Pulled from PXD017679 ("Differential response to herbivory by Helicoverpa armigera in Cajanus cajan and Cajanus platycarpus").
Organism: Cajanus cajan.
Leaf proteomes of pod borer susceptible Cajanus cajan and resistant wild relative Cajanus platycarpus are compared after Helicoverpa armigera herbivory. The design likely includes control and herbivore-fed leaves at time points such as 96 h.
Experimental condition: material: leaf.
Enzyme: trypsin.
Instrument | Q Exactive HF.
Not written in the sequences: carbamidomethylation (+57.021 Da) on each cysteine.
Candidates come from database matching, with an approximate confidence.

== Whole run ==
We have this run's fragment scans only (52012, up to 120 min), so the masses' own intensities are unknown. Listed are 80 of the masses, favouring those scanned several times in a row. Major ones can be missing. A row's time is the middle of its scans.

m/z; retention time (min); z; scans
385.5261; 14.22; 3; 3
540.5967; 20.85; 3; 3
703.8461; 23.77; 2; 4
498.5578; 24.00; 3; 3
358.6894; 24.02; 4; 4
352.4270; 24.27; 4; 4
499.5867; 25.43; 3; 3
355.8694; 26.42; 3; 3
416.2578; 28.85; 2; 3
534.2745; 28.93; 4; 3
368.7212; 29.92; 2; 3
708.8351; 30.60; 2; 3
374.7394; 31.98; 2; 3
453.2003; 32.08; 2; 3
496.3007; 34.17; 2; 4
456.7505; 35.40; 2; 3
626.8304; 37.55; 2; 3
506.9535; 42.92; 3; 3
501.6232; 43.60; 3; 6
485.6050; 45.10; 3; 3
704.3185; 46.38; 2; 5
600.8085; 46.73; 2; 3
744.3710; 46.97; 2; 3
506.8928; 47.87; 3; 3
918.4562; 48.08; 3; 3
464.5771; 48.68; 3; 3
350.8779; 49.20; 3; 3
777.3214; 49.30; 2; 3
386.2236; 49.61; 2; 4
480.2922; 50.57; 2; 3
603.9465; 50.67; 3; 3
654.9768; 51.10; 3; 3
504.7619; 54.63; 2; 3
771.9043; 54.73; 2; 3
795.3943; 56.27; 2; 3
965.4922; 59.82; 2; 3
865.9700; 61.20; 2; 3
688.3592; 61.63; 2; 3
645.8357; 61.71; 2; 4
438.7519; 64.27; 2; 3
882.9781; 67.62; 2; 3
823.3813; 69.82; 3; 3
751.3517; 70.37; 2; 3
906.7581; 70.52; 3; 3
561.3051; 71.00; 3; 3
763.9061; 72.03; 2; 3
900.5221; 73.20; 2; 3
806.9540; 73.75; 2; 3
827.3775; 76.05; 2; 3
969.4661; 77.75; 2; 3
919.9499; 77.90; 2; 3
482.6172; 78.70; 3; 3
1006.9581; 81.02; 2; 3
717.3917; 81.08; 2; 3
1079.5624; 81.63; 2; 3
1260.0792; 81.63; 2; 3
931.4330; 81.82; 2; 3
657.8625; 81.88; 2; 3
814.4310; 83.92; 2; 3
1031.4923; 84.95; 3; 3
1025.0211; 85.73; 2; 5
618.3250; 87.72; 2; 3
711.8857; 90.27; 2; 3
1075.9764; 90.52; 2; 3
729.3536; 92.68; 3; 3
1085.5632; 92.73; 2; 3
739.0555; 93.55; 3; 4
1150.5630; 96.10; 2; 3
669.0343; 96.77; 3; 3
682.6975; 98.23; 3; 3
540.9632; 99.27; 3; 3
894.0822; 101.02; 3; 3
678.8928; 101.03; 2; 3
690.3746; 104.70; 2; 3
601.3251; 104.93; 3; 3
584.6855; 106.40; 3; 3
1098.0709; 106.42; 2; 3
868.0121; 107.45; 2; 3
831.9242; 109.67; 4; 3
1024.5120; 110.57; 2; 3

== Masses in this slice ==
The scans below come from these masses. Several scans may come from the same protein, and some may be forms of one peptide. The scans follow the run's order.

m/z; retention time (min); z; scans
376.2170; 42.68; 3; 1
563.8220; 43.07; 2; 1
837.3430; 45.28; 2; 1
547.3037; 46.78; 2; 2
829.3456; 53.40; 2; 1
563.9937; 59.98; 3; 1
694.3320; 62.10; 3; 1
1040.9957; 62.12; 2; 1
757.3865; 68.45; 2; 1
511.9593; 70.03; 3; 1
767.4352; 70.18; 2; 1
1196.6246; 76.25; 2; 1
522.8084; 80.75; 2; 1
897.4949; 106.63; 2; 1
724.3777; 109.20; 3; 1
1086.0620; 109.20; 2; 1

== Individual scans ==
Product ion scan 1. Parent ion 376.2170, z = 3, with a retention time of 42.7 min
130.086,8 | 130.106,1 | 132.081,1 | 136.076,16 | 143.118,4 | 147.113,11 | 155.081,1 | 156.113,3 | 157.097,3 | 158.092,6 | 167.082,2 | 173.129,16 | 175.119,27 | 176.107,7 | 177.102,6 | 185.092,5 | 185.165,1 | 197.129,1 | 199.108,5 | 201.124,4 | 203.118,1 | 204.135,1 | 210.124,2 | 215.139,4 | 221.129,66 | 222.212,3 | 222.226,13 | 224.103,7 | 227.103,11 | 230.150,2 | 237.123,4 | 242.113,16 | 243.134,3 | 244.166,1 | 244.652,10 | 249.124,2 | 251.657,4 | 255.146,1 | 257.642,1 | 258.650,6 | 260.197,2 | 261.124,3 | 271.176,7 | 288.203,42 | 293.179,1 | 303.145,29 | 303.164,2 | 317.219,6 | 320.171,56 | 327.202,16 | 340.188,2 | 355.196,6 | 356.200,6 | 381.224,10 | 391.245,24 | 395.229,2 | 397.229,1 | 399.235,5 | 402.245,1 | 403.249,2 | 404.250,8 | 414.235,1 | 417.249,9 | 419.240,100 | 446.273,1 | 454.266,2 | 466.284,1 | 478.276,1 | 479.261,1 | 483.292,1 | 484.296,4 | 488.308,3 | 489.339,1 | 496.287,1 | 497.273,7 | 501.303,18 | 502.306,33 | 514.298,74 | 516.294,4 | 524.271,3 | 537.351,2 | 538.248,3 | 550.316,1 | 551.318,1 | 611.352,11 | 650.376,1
Peaks accounted for: b3 419.240, y4 514.298, b2 320.171, y2 288.203, b2-NH3 303.145, y1 175.119, a3 391.245, imm Y 136.076, int PE 227.103, y5 611.352, y3 417.249, y4-NH3 497.273, y2-NH3 271.176, y1-NH3 158.092, b4^2+ 258.650, int PE-CO 199.108, y3-H2O 399.235, b4 516.294, int EI-CO 215.139, int EI 243.134, int PEI 340.188, b3^2+ 210.124, y4-H2O 496.287, int VP 197.129
Proposed sequence: YRVPPPEIR
Probability correct: 0.99

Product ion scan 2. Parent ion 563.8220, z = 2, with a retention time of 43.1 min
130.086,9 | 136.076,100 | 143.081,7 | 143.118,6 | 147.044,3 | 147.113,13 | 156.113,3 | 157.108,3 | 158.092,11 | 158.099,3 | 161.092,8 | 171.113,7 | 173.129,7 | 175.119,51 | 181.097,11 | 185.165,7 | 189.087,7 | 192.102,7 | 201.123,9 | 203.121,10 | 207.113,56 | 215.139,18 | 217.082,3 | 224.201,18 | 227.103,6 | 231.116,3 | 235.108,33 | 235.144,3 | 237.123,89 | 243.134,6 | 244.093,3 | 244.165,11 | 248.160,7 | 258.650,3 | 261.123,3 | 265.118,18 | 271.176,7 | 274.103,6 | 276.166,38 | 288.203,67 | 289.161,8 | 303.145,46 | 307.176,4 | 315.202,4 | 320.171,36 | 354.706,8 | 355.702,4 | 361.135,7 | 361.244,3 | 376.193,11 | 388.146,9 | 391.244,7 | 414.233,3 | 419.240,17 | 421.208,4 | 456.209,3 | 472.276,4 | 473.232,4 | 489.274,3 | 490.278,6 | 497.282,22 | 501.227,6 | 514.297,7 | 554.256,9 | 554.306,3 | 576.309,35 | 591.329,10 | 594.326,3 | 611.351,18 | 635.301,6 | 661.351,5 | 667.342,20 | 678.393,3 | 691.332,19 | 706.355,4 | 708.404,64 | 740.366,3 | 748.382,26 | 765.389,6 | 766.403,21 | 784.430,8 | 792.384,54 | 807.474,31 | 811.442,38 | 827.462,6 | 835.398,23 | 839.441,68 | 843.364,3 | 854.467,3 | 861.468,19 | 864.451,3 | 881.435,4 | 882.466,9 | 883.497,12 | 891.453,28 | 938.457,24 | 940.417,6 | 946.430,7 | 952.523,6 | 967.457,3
The same neutral mass as scan 1, in a different charge state and at about the same time. The peaks in common include that scan's b2, b3, b4^2+, y1, y2, y4 and y5.
Peaks accounted for: imm Y 136.076, b7 839.441, y2 288.203, y6 708.404, y1 175.119, b2-NH3 303.145, a7 811.442, b2 320.171, y7 807.474, y5 611.351, b3 419.240, y1-NH3 158.092, y6^2+ 354.706, y2-NH3 271.176, y4 514.297, a3 391.244, b8 952.523, int PPPE 421.208, b6^2+ 355.702, b5^2+ 307.176, y5-NH3 594.326, y1-H2O 157.108, b4^2+ 258.650
Proposed sequence: YRVPPPEIR
Probability correct: 0.99
Probably mixed in: AYVTDSLSGGR (2+), giving b2 235.108, y3 289.161, y4 376.193, y5 489.274, y6 576.309, y7 691.332, y8 792.384, y9 891.453

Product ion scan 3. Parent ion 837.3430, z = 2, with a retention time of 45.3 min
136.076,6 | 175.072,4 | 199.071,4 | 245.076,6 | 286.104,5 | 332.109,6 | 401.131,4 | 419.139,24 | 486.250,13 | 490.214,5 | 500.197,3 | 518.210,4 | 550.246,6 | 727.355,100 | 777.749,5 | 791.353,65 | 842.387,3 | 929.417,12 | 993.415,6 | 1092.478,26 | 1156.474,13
Peaks accounted for: y7-CH4SO 727.355, y7 791.353, y10-CH4SO 1092.478, b4 419.139, y10 1156.474, y4-CH4SO 486.250, y9-CH4SO 929.417, y9 993.415, int ED 245.076, int SED 332.109, y4 550.246, imm Y 136.076, a5 490.214, b3-H2O 286.104, b4-H2O 401.131, b2 175.072, b5 518.210, y8-CH4SO 842.387, b5-H2O 500.197
Proposed sequence: SSEDVYSDPGSPMM(+15.99)R
Probability correct: 0.45
Could also be: SSEDVYSDPGSPM(+15.99)MR (prob. 0.45)
The peaks do not settle the modification site.

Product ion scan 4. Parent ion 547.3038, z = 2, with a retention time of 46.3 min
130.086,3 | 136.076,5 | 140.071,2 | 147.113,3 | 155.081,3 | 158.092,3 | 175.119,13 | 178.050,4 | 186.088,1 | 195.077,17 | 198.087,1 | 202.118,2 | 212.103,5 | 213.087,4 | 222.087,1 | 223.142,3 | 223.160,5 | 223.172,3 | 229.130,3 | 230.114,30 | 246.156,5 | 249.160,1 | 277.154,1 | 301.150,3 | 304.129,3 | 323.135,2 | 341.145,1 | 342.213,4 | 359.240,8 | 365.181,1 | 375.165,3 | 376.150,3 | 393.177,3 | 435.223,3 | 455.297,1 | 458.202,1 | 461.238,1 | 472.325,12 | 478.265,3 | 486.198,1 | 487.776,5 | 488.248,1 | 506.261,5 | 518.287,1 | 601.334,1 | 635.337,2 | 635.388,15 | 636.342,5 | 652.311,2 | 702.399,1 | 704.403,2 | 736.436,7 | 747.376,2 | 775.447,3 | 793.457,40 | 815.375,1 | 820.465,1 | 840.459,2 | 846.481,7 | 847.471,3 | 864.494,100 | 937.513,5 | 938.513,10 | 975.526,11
Peaks accounted for: y8 864.494, y7 793.457, b2 230.114, y5 635.388, y1 175.119, y4 472.325, y9-NH3 975.526, y3 359.240, y6 736.436, y8-H2O 846.481, b2-H2O 212.103, imm Y 136.076, y2 246.156, y9-H2O^2+ 487.776, b2-NH3 213.087, y3-NH3 342.213, b3 301.150, y2-NH3 229.130, int GTYI 435.223, y7-H2O 775.447, int AGTY 393.177, y1-NH3 158.092, y8-NH3 847.471, a2 202.118, y4-NH3 455.297, int YI-CO 249.160, b4-NH3 341.145, int YI 277.154
Proposed sequence: TQAGTYIIAR
Probability correct: 0.99

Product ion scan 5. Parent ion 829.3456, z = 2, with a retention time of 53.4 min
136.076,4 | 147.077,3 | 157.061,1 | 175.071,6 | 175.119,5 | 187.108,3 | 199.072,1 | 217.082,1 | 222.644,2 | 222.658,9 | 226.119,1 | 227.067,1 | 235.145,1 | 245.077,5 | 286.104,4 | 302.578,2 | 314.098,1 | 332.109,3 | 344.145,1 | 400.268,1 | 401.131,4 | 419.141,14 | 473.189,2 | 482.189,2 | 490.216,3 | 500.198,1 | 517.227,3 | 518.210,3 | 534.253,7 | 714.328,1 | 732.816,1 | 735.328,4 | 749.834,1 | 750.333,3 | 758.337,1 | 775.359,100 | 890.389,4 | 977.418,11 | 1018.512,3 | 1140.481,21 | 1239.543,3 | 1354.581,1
Peaks accounted for: y7 775.359, y10 1140.481, b4 419.141, y9 977.418, y4 534.253, b2 175.071, int ED 245.077, y1 175.119, b3-H2O 286.104, imm Y 136.076, y8 890.389, b4-H2O 401.131, int SED 332.109, b5 518.210, a5 490.216, y11 1239.543, y4-NH3 517.227, a2 147.077, y12 1354.581, y7-NH3 758.337, b5-H2O 500.198, b2-H2O 157.061, int SED-H2O 314.098, int ED-H2O 227.067, int SE-H2O 199.072, int EDV 344.145, int SE 217.082
Proposed sequence: SSEDVYSDPGSPMMR
Probability correct: 0.99

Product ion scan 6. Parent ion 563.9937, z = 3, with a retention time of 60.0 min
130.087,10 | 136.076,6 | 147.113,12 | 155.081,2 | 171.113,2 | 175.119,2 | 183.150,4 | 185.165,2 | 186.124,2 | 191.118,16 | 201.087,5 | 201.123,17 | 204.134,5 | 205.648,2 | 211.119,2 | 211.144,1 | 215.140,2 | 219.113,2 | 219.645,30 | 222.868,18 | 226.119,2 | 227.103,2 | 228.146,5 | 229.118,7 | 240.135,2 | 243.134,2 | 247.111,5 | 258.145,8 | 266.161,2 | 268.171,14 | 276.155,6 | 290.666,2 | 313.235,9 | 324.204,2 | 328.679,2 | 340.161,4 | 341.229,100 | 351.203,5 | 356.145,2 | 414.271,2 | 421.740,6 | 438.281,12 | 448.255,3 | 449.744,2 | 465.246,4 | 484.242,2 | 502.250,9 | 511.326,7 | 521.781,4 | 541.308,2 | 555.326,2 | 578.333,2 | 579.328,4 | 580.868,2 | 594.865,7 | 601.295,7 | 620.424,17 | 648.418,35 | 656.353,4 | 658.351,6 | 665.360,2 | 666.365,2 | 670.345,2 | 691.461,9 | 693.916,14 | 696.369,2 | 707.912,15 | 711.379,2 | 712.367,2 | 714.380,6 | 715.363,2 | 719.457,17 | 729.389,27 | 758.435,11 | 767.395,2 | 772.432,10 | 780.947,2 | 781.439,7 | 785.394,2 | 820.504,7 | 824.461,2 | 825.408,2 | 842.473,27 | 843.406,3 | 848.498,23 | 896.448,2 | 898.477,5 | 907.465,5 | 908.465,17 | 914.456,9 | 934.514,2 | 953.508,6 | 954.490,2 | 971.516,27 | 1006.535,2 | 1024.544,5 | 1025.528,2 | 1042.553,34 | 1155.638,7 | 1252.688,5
Peaks accounted for: b3 341.229, b6 648.418, y9 1042.553, b4^2+ 219.645, y6 729.389, y7 842.473, y8 971.516, b8 848.498, b7 719.457, a6 620.424, b13^2+ 707.912, b5^2+ 268.171, y1 147.113, b4 438.281, y14-H2O^2+ 758.435, y1-NH3 130.087, b14^2+ 772.432, a7 691.461, a3 313.235, y4 502.250, y2-H2O 258.145, b11^2+ 594.865, y10 1155.638, a8 820.504, y5 658.351, y7^2+ 421.740, y2 276.155, y8-H2O 953.508, int AE 201.087, y9-H2O 1024.544, b2 228.146, y11 1252.688, int LP-CO 183.150, y9^2+ 521.781, int EI 243.134, b2-NH3 211.119, y12-H2O^2+ 666.365, y6-H2O 711.379, int PE 227.103, int PEE 356.145, b3-NH3 324.204, y9-NH3 1025.528, y7-H2O 824.461, int EI-CO 215.140, y4-H2O 484.242, y8-NH3 954.490, y6-NH3 712.367, int LP 211.144
Proposed sequence: RALPPLAEIARPEEK
Probability correct: 0.99

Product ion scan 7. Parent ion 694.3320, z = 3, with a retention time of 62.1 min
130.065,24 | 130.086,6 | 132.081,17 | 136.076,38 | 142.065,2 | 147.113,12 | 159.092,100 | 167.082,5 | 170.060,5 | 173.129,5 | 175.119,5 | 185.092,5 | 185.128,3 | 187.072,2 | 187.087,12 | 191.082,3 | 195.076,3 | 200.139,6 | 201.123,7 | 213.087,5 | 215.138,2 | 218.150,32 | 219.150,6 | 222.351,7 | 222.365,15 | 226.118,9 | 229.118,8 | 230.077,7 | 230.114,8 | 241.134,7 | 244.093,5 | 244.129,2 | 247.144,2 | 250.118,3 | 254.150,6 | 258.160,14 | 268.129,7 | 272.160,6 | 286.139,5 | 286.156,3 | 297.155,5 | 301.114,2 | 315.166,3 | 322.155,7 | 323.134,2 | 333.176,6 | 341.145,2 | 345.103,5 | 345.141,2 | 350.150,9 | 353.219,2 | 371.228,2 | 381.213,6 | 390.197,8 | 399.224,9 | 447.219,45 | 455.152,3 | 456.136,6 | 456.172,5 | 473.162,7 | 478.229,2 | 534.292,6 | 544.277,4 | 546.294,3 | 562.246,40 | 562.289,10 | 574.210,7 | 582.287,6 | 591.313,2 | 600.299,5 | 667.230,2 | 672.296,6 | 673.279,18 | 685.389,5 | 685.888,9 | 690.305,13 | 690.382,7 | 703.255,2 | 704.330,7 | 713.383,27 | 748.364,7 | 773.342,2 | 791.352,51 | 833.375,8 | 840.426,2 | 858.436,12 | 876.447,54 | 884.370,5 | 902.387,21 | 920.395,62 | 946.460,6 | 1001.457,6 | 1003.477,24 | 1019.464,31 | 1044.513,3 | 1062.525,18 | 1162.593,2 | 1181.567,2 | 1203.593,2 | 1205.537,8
Peaks accounted for: imm W 159.092, y9 920.395, b8 876.447, y8 791.352, y5 447.219, y6 562.246, imm Y 136.076, y2 218.150, y10 1019.464, b7 713.383, y9-H2O 902.387, b9 1062.525, y7-NH3 673.279, int WV-CO 258.160, y7 690.305, y1 147.113, b8-H2O 858.436, y4-NH3^2+ 187.087, int PSTLY 562.289, int YW 350.150, int PSTL 399.224, y11 1205.537, int VE 229.118, int TQ 230.114, y4 390.197, y2-NH3 201.123, int PST-H2O 268.129, int DGG 230.077, int PSTLYW 748.364, int YW-CO 322.155, y7-H2O 672.296, y10-H2O 1001.457, y1-NH3 130.086, y2-H2O 200.139, b6-H2O 582.287, y3 333.176, b3-H2O 297.155, b6 600.299, int PS 185.092, int PS-H2O 167.082, a7 685.389, int QD 244.093, int DGGD 345.103, int PST 286.139, int WV 286.156, b9-H2O 1044.513, b3 315.166, y8-H2O 773.342, b2 187.072, int QDG 301.114, int DK 244.129, int TL 215.138, int TQD 345.141
Proposed sequence: ADKPSTLYWVETQDGGDAK
Probability correct: 0.99

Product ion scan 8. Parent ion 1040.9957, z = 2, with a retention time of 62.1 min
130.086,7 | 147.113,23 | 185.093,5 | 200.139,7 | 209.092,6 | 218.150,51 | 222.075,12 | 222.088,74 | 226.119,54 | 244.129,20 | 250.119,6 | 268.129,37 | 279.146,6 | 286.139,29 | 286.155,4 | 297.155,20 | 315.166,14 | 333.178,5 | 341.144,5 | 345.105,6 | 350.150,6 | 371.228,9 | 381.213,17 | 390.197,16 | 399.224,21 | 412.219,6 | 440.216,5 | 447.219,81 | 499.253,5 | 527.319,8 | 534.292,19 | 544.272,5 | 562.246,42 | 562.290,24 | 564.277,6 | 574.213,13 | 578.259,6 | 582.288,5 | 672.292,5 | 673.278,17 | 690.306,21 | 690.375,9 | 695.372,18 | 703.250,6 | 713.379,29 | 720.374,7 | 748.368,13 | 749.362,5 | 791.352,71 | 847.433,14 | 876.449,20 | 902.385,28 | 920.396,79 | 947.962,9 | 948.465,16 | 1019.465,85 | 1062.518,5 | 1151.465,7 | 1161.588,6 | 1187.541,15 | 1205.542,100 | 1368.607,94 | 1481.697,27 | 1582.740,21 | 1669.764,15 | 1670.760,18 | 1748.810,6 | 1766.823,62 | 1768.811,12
The same neutral mass as scan 7, in a different charge state and at about the same time. The peaks in common include that scan's y4, y5, y6, y7, y8, y9, y10 and y11.
Peaks accounted for: y11 1205.542, y12 1368.607, y10 1019.465, y5 447.219, y9 920.396, y8 791.352, y16 1766.823, y2 218.150, y6 562.246, int PST-H2O 268.129, int PST 286.139, b7 713.379, y9-H2O 902.385, y13 1481.697, int PSTLY 562.290, y1 147.113, y7 690.306, int PSTL 399.224, y14 1582.740, b8 876.449, int DK 244.129, b3-H2O 297.155, y15 13C 1670.760, b7-H2O 695.372, y7-NH3 673.278, y4 390.197, y17^2+ 13C 948.465, y15 1669.764, y11-H2O 1187.541, b3 315.166, int PSTLYW 748.368, y17^2+ 947.962, y1-NH3 130.086, y2-H2O 200.139, int DGGD 345.105, int YW 350.150, b10 1161.588, int YWVE 578.259, int TLYW 564.277, b16 1748.810, b4 412.219, b5 499.253, y3 333.178, b6-H2O 582.288, int PS 185.093, b9 1062.518, y7-H2O 672.292, int WV 286.155
Proposed sequence: ADKPSTLYWVETQDGGDAK
Probability correct: 0.99

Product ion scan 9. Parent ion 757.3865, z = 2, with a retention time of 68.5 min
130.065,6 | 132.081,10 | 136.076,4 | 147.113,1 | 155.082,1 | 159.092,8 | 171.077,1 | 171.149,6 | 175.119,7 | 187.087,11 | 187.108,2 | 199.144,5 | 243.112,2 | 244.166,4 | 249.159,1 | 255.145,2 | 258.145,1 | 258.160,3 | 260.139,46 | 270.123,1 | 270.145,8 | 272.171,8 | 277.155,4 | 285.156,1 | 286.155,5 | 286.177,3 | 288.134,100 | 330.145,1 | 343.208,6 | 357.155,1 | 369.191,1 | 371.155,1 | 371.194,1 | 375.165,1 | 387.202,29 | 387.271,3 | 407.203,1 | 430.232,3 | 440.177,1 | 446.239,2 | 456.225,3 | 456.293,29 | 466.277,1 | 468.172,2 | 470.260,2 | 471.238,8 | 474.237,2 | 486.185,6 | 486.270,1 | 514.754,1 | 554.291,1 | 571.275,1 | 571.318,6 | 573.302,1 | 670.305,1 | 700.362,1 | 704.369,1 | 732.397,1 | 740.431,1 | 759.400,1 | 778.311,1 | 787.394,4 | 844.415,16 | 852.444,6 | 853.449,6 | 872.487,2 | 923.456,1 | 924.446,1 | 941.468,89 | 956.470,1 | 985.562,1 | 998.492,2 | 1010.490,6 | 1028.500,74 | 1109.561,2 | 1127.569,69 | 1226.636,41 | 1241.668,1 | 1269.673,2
Peaks accounted for: none
Proposed sequence: no peptide assigned

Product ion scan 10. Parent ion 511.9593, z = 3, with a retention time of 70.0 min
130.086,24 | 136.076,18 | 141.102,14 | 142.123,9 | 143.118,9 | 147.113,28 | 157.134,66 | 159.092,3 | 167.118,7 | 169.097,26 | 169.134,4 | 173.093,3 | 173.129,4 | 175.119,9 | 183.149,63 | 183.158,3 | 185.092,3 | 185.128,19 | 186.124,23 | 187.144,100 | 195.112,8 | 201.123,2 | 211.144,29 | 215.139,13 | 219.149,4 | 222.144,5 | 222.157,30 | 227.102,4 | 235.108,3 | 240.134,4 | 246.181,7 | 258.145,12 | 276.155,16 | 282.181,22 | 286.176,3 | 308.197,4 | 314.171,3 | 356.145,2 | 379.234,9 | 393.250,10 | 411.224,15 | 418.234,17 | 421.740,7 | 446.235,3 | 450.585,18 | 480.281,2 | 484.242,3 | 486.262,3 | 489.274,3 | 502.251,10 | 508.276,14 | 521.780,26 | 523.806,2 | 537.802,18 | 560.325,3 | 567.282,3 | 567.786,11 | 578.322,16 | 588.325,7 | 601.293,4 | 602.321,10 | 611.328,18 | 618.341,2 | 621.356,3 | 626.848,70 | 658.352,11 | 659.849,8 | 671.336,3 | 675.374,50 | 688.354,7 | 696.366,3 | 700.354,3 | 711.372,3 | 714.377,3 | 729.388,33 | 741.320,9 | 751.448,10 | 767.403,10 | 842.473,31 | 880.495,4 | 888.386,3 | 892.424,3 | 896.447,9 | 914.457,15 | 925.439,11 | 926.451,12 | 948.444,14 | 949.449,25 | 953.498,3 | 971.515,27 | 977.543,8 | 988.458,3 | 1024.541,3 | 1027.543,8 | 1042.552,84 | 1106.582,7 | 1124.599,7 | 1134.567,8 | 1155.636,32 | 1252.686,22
Compared with scan 6, the neutral mass is about 156.10 Da lighter. Recurring here: scan 6's y6, y7, y7^2+, y8, y9, y9^2+, y10 and y11. Shifted by that mass: scan 6's b3 to 185.128 (b2 here), b4 to 282.181 (b3 here).
Peaks accounted for: y9 1042.552, y11^2+ 626.848, a2 157.134, int LP-CO 183.149, y12^2+ 675.374, y6 729.388, y10 1155.636, y7 842.473, int LP 211.144, y1 147.113, y8 971.515, y9^2+ 521.780, y1-NH3 130.086, y11 1252.686, b3 282.181, b2 185.128, y12^3+ 450.585, y11^3+ 418.234, y10^2+ 578.322, y2 276.155, int PLAE 411.224, int PPLAE 508.276, y2-H2O 258.145, y5 658.352, y4 502.251, b4 379.234, int PP 195.112, b2-H2O 167.118, y7^2+ 421.740, int LPP 308.197, int PE 227.102, int LAE 314.171, y9-H2O 1024.541, y8^2+ 486.262, y8-H2O 953.498, y4-H2O 484.242, y6-H2O 711.372, int PPLAEI 621.356, y11-NH3^2+ 618.341, int PEE 356.145
Proposed sequence: ALPPLAEIARPEEK
Probability correct: 0.99

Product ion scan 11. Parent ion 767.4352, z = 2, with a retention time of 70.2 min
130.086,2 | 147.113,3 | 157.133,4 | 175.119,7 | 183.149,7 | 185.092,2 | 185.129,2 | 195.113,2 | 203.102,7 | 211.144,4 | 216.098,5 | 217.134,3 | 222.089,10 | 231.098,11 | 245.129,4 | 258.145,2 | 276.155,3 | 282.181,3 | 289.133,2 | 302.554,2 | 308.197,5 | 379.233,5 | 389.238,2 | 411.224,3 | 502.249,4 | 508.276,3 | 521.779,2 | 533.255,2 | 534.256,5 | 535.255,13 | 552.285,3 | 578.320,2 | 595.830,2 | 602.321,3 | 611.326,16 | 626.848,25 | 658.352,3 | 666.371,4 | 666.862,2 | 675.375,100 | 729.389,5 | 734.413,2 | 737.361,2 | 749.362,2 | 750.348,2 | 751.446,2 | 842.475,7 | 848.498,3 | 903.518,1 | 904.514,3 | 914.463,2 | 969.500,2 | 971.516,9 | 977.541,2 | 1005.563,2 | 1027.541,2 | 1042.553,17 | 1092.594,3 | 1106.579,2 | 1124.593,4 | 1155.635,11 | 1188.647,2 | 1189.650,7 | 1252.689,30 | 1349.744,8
The same neutral mass as scan 10, in a different charge state and at about the same time. Recurring here: scan 10's y8, y9, y9^2+, y10, y10^2+, y11, y11^2+ and y12^2+.
Peaks accounted for: y12^2+ 675.375, y11 1252.689, y11^2+ 626.848, y9 1042.553, y10 1155.635, y8 971.516, y12 1349.744, y7 842.475, int LP-CO 183.149, y6 729.389, int LPP 308.197, b4 379.233, a2 157.133, int LP 211.144, y12-H2O^2+ 666.371, y4 502.249, y5 658.352, b3 282.181, y2 276.155, int PLAE 411.224, int PPLAE 508.276, y1 147.113, y12-NH3^2+ 666.862, y2-H2O 258.145, y1-NH3 130.086, int PP 195.113, y10^2+ 578.320, b2 185.129, y9^2+ 521.779
Proposed sequence: ALPPLAEIARPEEK
Probability correct: 0.99

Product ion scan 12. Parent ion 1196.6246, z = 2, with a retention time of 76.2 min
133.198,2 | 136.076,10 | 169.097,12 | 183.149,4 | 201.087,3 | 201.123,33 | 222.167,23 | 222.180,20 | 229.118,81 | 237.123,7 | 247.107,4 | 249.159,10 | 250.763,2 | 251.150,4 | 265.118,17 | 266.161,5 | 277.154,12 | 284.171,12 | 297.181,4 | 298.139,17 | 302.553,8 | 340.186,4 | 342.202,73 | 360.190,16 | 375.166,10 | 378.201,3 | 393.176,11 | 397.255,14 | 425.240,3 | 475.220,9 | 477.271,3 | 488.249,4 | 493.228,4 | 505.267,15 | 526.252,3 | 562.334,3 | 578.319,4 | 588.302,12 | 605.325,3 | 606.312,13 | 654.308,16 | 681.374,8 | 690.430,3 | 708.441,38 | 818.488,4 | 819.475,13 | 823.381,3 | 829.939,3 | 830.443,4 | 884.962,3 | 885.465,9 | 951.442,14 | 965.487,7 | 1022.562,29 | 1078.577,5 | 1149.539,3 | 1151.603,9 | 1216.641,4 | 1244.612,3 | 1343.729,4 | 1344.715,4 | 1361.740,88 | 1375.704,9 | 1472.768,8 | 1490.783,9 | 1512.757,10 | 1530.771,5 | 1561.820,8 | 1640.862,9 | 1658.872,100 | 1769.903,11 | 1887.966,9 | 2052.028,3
Peaks accounted for: y15 1658.872, y12 1361.740, b2 229.118, b3 342.202, y6 708.441, a2 201.123, y9 1022.562, int PAE 298.139, int YT 265.118, int PLEGEQ 654.308, int IYT-H2O 360.190, b4 505.267, y3 397.255, b5 606.312, y7-NH3 819.475, int IY 277.154, y2 284.171, b5-H2O 588.302, int PA 169.097, int YTQ 393.176, y16-NH3 1769.903, int YTQ-H2O 375.166, int IY-CO 249.159, imm Y 136.076, y13 1490.783, y17 1887.966, y15-H2O 1640.862, y10 1151.603, y12^2+ 681.374, y13-H2O 1472.768, y14 1561.820, int YT-CO 237.123, y2-H2O 266.161, y12-H2O 1343.729, int YT-H2O 247.107, int EPL 340.186, a5 578.319, y12-NH3 1344.715, y7-H2O 818.488, y15^2+ 13C 830.443, int LH 251.150, a4 477.271, int PLEGE 526.252, y15^2+ 829.939, y6-H2O 690.430, y16-H2O^2+ 884.962, int PTILH 562.334, int IYT 378.201, int AE 201.087
Proposed sequence: DIIYTQPAEPLEGEQPTILHK
Probability correct: 0.99

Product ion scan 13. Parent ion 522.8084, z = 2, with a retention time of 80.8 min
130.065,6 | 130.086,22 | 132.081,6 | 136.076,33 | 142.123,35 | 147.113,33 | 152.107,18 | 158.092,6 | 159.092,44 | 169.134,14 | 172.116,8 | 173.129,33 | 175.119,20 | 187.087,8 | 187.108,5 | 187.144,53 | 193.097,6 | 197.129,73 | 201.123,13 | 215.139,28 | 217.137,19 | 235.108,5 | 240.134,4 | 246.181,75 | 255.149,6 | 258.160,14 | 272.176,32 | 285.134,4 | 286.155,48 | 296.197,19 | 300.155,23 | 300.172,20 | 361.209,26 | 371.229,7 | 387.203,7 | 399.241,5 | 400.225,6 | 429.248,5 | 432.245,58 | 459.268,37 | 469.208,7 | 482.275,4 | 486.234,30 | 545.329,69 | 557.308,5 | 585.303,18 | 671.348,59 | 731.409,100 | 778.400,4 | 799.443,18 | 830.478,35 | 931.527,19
Peaks accounted for: y6 731.409, y2 246.181, b2-H2O 197.129, y5 545.329, y4 432.245, a2 187.144, int VW 286.155, imm W 159.092, y7 830.478, y1 147.113, int TV-CO 173.129, int WI-CO 272.176, int WIAD 486.234, b2 215.139, y3 361.209, int IAD 300.155, y1-NH3 130.086, int WI 300.172, y8 931.527, b3-H2O 296.197, b7 799.443, int VW-CO 258.160, int TV 201.123, int TVW 387.203, int VWI 399.241, b4-H2O 482.275
Proposed sequence: LTVWIADVK
Probability correct: 0.99

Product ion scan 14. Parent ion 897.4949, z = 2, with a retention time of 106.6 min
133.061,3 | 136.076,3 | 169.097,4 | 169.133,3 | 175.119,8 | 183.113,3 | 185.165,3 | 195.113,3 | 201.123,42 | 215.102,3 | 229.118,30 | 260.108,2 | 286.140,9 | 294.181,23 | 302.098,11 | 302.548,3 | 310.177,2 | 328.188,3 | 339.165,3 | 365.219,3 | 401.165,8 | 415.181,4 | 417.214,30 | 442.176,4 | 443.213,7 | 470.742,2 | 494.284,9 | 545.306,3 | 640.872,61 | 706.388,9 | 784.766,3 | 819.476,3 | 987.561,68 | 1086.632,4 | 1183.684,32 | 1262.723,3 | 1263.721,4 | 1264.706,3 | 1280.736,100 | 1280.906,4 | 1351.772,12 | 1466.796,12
Peaks accounted for: y12 1280.736, y9 987.561, y12^2+ 640.872, a2 201.123, y11 1183.684, b2 229.118, int PPV 294.181, y13 1351.772, y14 1466.796, y9^2+ 494.284, y6 706.388, int VDA 286.140, y1 175.119, b4 443.213, int AP 169.097, y12-NH3 1263.721, y10 1086.632, int APPV 365.219, int PP 195.113, y12-H2O 1262.723, int VD 215.102, y7 819.476, b3 328.188, b3-H2O 310.177
Proposed sequence: DIVDAPPVPALSFSPLR
Probability correct: 0.99

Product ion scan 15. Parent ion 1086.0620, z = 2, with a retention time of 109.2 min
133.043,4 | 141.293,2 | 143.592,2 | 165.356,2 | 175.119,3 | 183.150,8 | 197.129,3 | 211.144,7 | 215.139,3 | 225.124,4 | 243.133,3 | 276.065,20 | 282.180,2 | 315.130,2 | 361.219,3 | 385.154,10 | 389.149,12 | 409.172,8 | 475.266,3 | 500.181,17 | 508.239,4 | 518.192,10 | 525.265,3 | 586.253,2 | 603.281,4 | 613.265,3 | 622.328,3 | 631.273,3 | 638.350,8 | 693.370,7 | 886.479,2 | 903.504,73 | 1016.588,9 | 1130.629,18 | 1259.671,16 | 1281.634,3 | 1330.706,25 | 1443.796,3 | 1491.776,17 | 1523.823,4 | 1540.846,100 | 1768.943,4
Peaks accounted for: y14 1540.846, y8 903.504, y12 1330.706, int CD 276.065, y10 1130.629, b4-H2O 500.181, y11 1259.671, int LCD 389.149, b3-H2O 385.154, b4 518.192, y9 1016.588, int LP-CO 183.150, int PLAENI 638.350, y6 693.370, int LP 211.144, y16 1768.943, a5 603.281, y14-NH3 1523.823, b2-H2O 225.124, imm C(cam) 133.043, b2 243.133, y1 175.119, y3 361.219, y5 622.328, a2 215.139, b5-H2O 613.265, y4 475.266, int PLAEN 525.265, b5 631.273, y13 1443.796, int PLA 282.180, y8-NH3 886.479, int AEN 315.130
Proposed sequence: ELCDLPLAENIPIAFNSVR
Probability correct: 0.99

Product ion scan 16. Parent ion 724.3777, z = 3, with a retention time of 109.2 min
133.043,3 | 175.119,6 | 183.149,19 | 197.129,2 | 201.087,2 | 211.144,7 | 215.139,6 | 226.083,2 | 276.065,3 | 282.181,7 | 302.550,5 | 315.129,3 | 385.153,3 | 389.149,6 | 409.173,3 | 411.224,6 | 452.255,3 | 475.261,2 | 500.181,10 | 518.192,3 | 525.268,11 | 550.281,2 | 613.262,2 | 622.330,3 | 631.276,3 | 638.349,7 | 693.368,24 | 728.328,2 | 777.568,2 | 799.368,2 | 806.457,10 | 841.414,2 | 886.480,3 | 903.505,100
The same neutral mass as scan 15, at another charge and at about the same time. The peaks in common include that scan's b4, b5, y1, y4, y5, y6 and y8.
Peaks accounted for: y8 903.505, y6 693.368, int LP-CO 183.149, int PLAEN 525.268, b4-H2O 500.181, y7 806.457, int LP 211.144, int PLAENI 638.349, int PLA 282.181, y1 175.119, int PLAE 411.224, a2 215.139, int LCD 389.149, imm C(cam) 133.043, int CD 276.065, b3-H2O 385.153, y8^2+ 452.255, b4 518.192, y5 622.330, y8-NH3 886.480, b5 631.276, int AEN 315.129, y4 475.261, b6 728.328, b7 841.414, int AE 201.087, b5-H2O 613.262
Proposed sequence: ELCDLPLAENIPIAFNSVR
Probability correct: 0.99

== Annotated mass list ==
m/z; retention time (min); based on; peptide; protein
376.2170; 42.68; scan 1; YRVPPPEIR; Probable glutamyl endopeptidase, chloroplastic (A0A151RYR0)
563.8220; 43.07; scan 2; YRVPPPEIR; Probable glutamyl endopeptidase, chloroplastic (A0A151RYR0)
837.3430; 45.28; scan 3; SSEDVYSDPGSPMM(+15.99)R (site uncertain); Probable glutamyl endopeptidase, chloroplastic (A0A151RYR0)
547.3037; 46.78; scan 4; TQAGTYIIAR; Probable glutamyl endopeptidase, chloroplastic (A0A151RYR0)
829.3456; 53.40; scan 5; SSEDVYSDPGSPMMR; Probable glutamyl endopeptidase, chloroplastic (A0A151RYR0)
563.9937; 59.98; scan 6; RALPPLAEIARPEEK; Probable glutamyl endopeptidase, chloroplastic (A0A151RYR0)
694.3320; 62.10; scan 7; ADKPSTLYWVETQDGGDAK; Probable glutamyl endopeptidase, chloroplastic (A0A151RYR0)
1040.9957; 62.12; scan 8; ADKPSTLYWVETQDGGDAK; Probable glutamyl endopeptidase, chloroplastic (A0A151RYR0)
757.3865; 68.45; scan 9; unknown; -
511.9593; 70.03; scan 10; ALPPLAEIARPEEK; Probable glutamyl endopeptidase, chloroplastic (A0A151RYR0)
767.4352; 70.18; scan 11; ALPPLAEIARPEEK; Probable glutamyl endopeptidase, chloroplastic (A0A151RYR0)
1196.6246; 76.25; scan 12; DIIYTQPAEPLEGEQPTILHK; Probable glutamyl endopeptidase, chloroplastic (A0A151RYR0)
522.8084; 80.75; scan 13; LTVWIADVK; Probable glutamyl endopeptidase, chloroplastic (A0A151RYR0)
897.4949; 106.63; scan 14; DIVDAPPVPALSFSPLR; Probable glutamyl endopeptidase, chloroplastic (A0A151RYR0)
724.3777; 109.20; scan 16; ELCDLPLAENIPIAFNSVR; Probable glutamyl endopeptidase, chloroplastic (A0A151RYR0)
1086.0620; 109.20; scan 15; ELCDLPLAENIPIAFNSVR; Probable glutamyl endopeptidase, chloroplastic (A0A151RYR0)

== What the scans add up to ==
- Scans 1, 2, 3, 4, 5, 6, 7, 8, 10, 11, 12, 13, 14, 15 and 16: 10 peptides of Probable glutamyl endopeptidase, chloroplastic (KK1_030772, A0A151RYR0). These scans cover residues 91-116, 125-139, 215-223, 376-394, 404-422, 429-449, 498-512 and 514-523 of its 953 residues.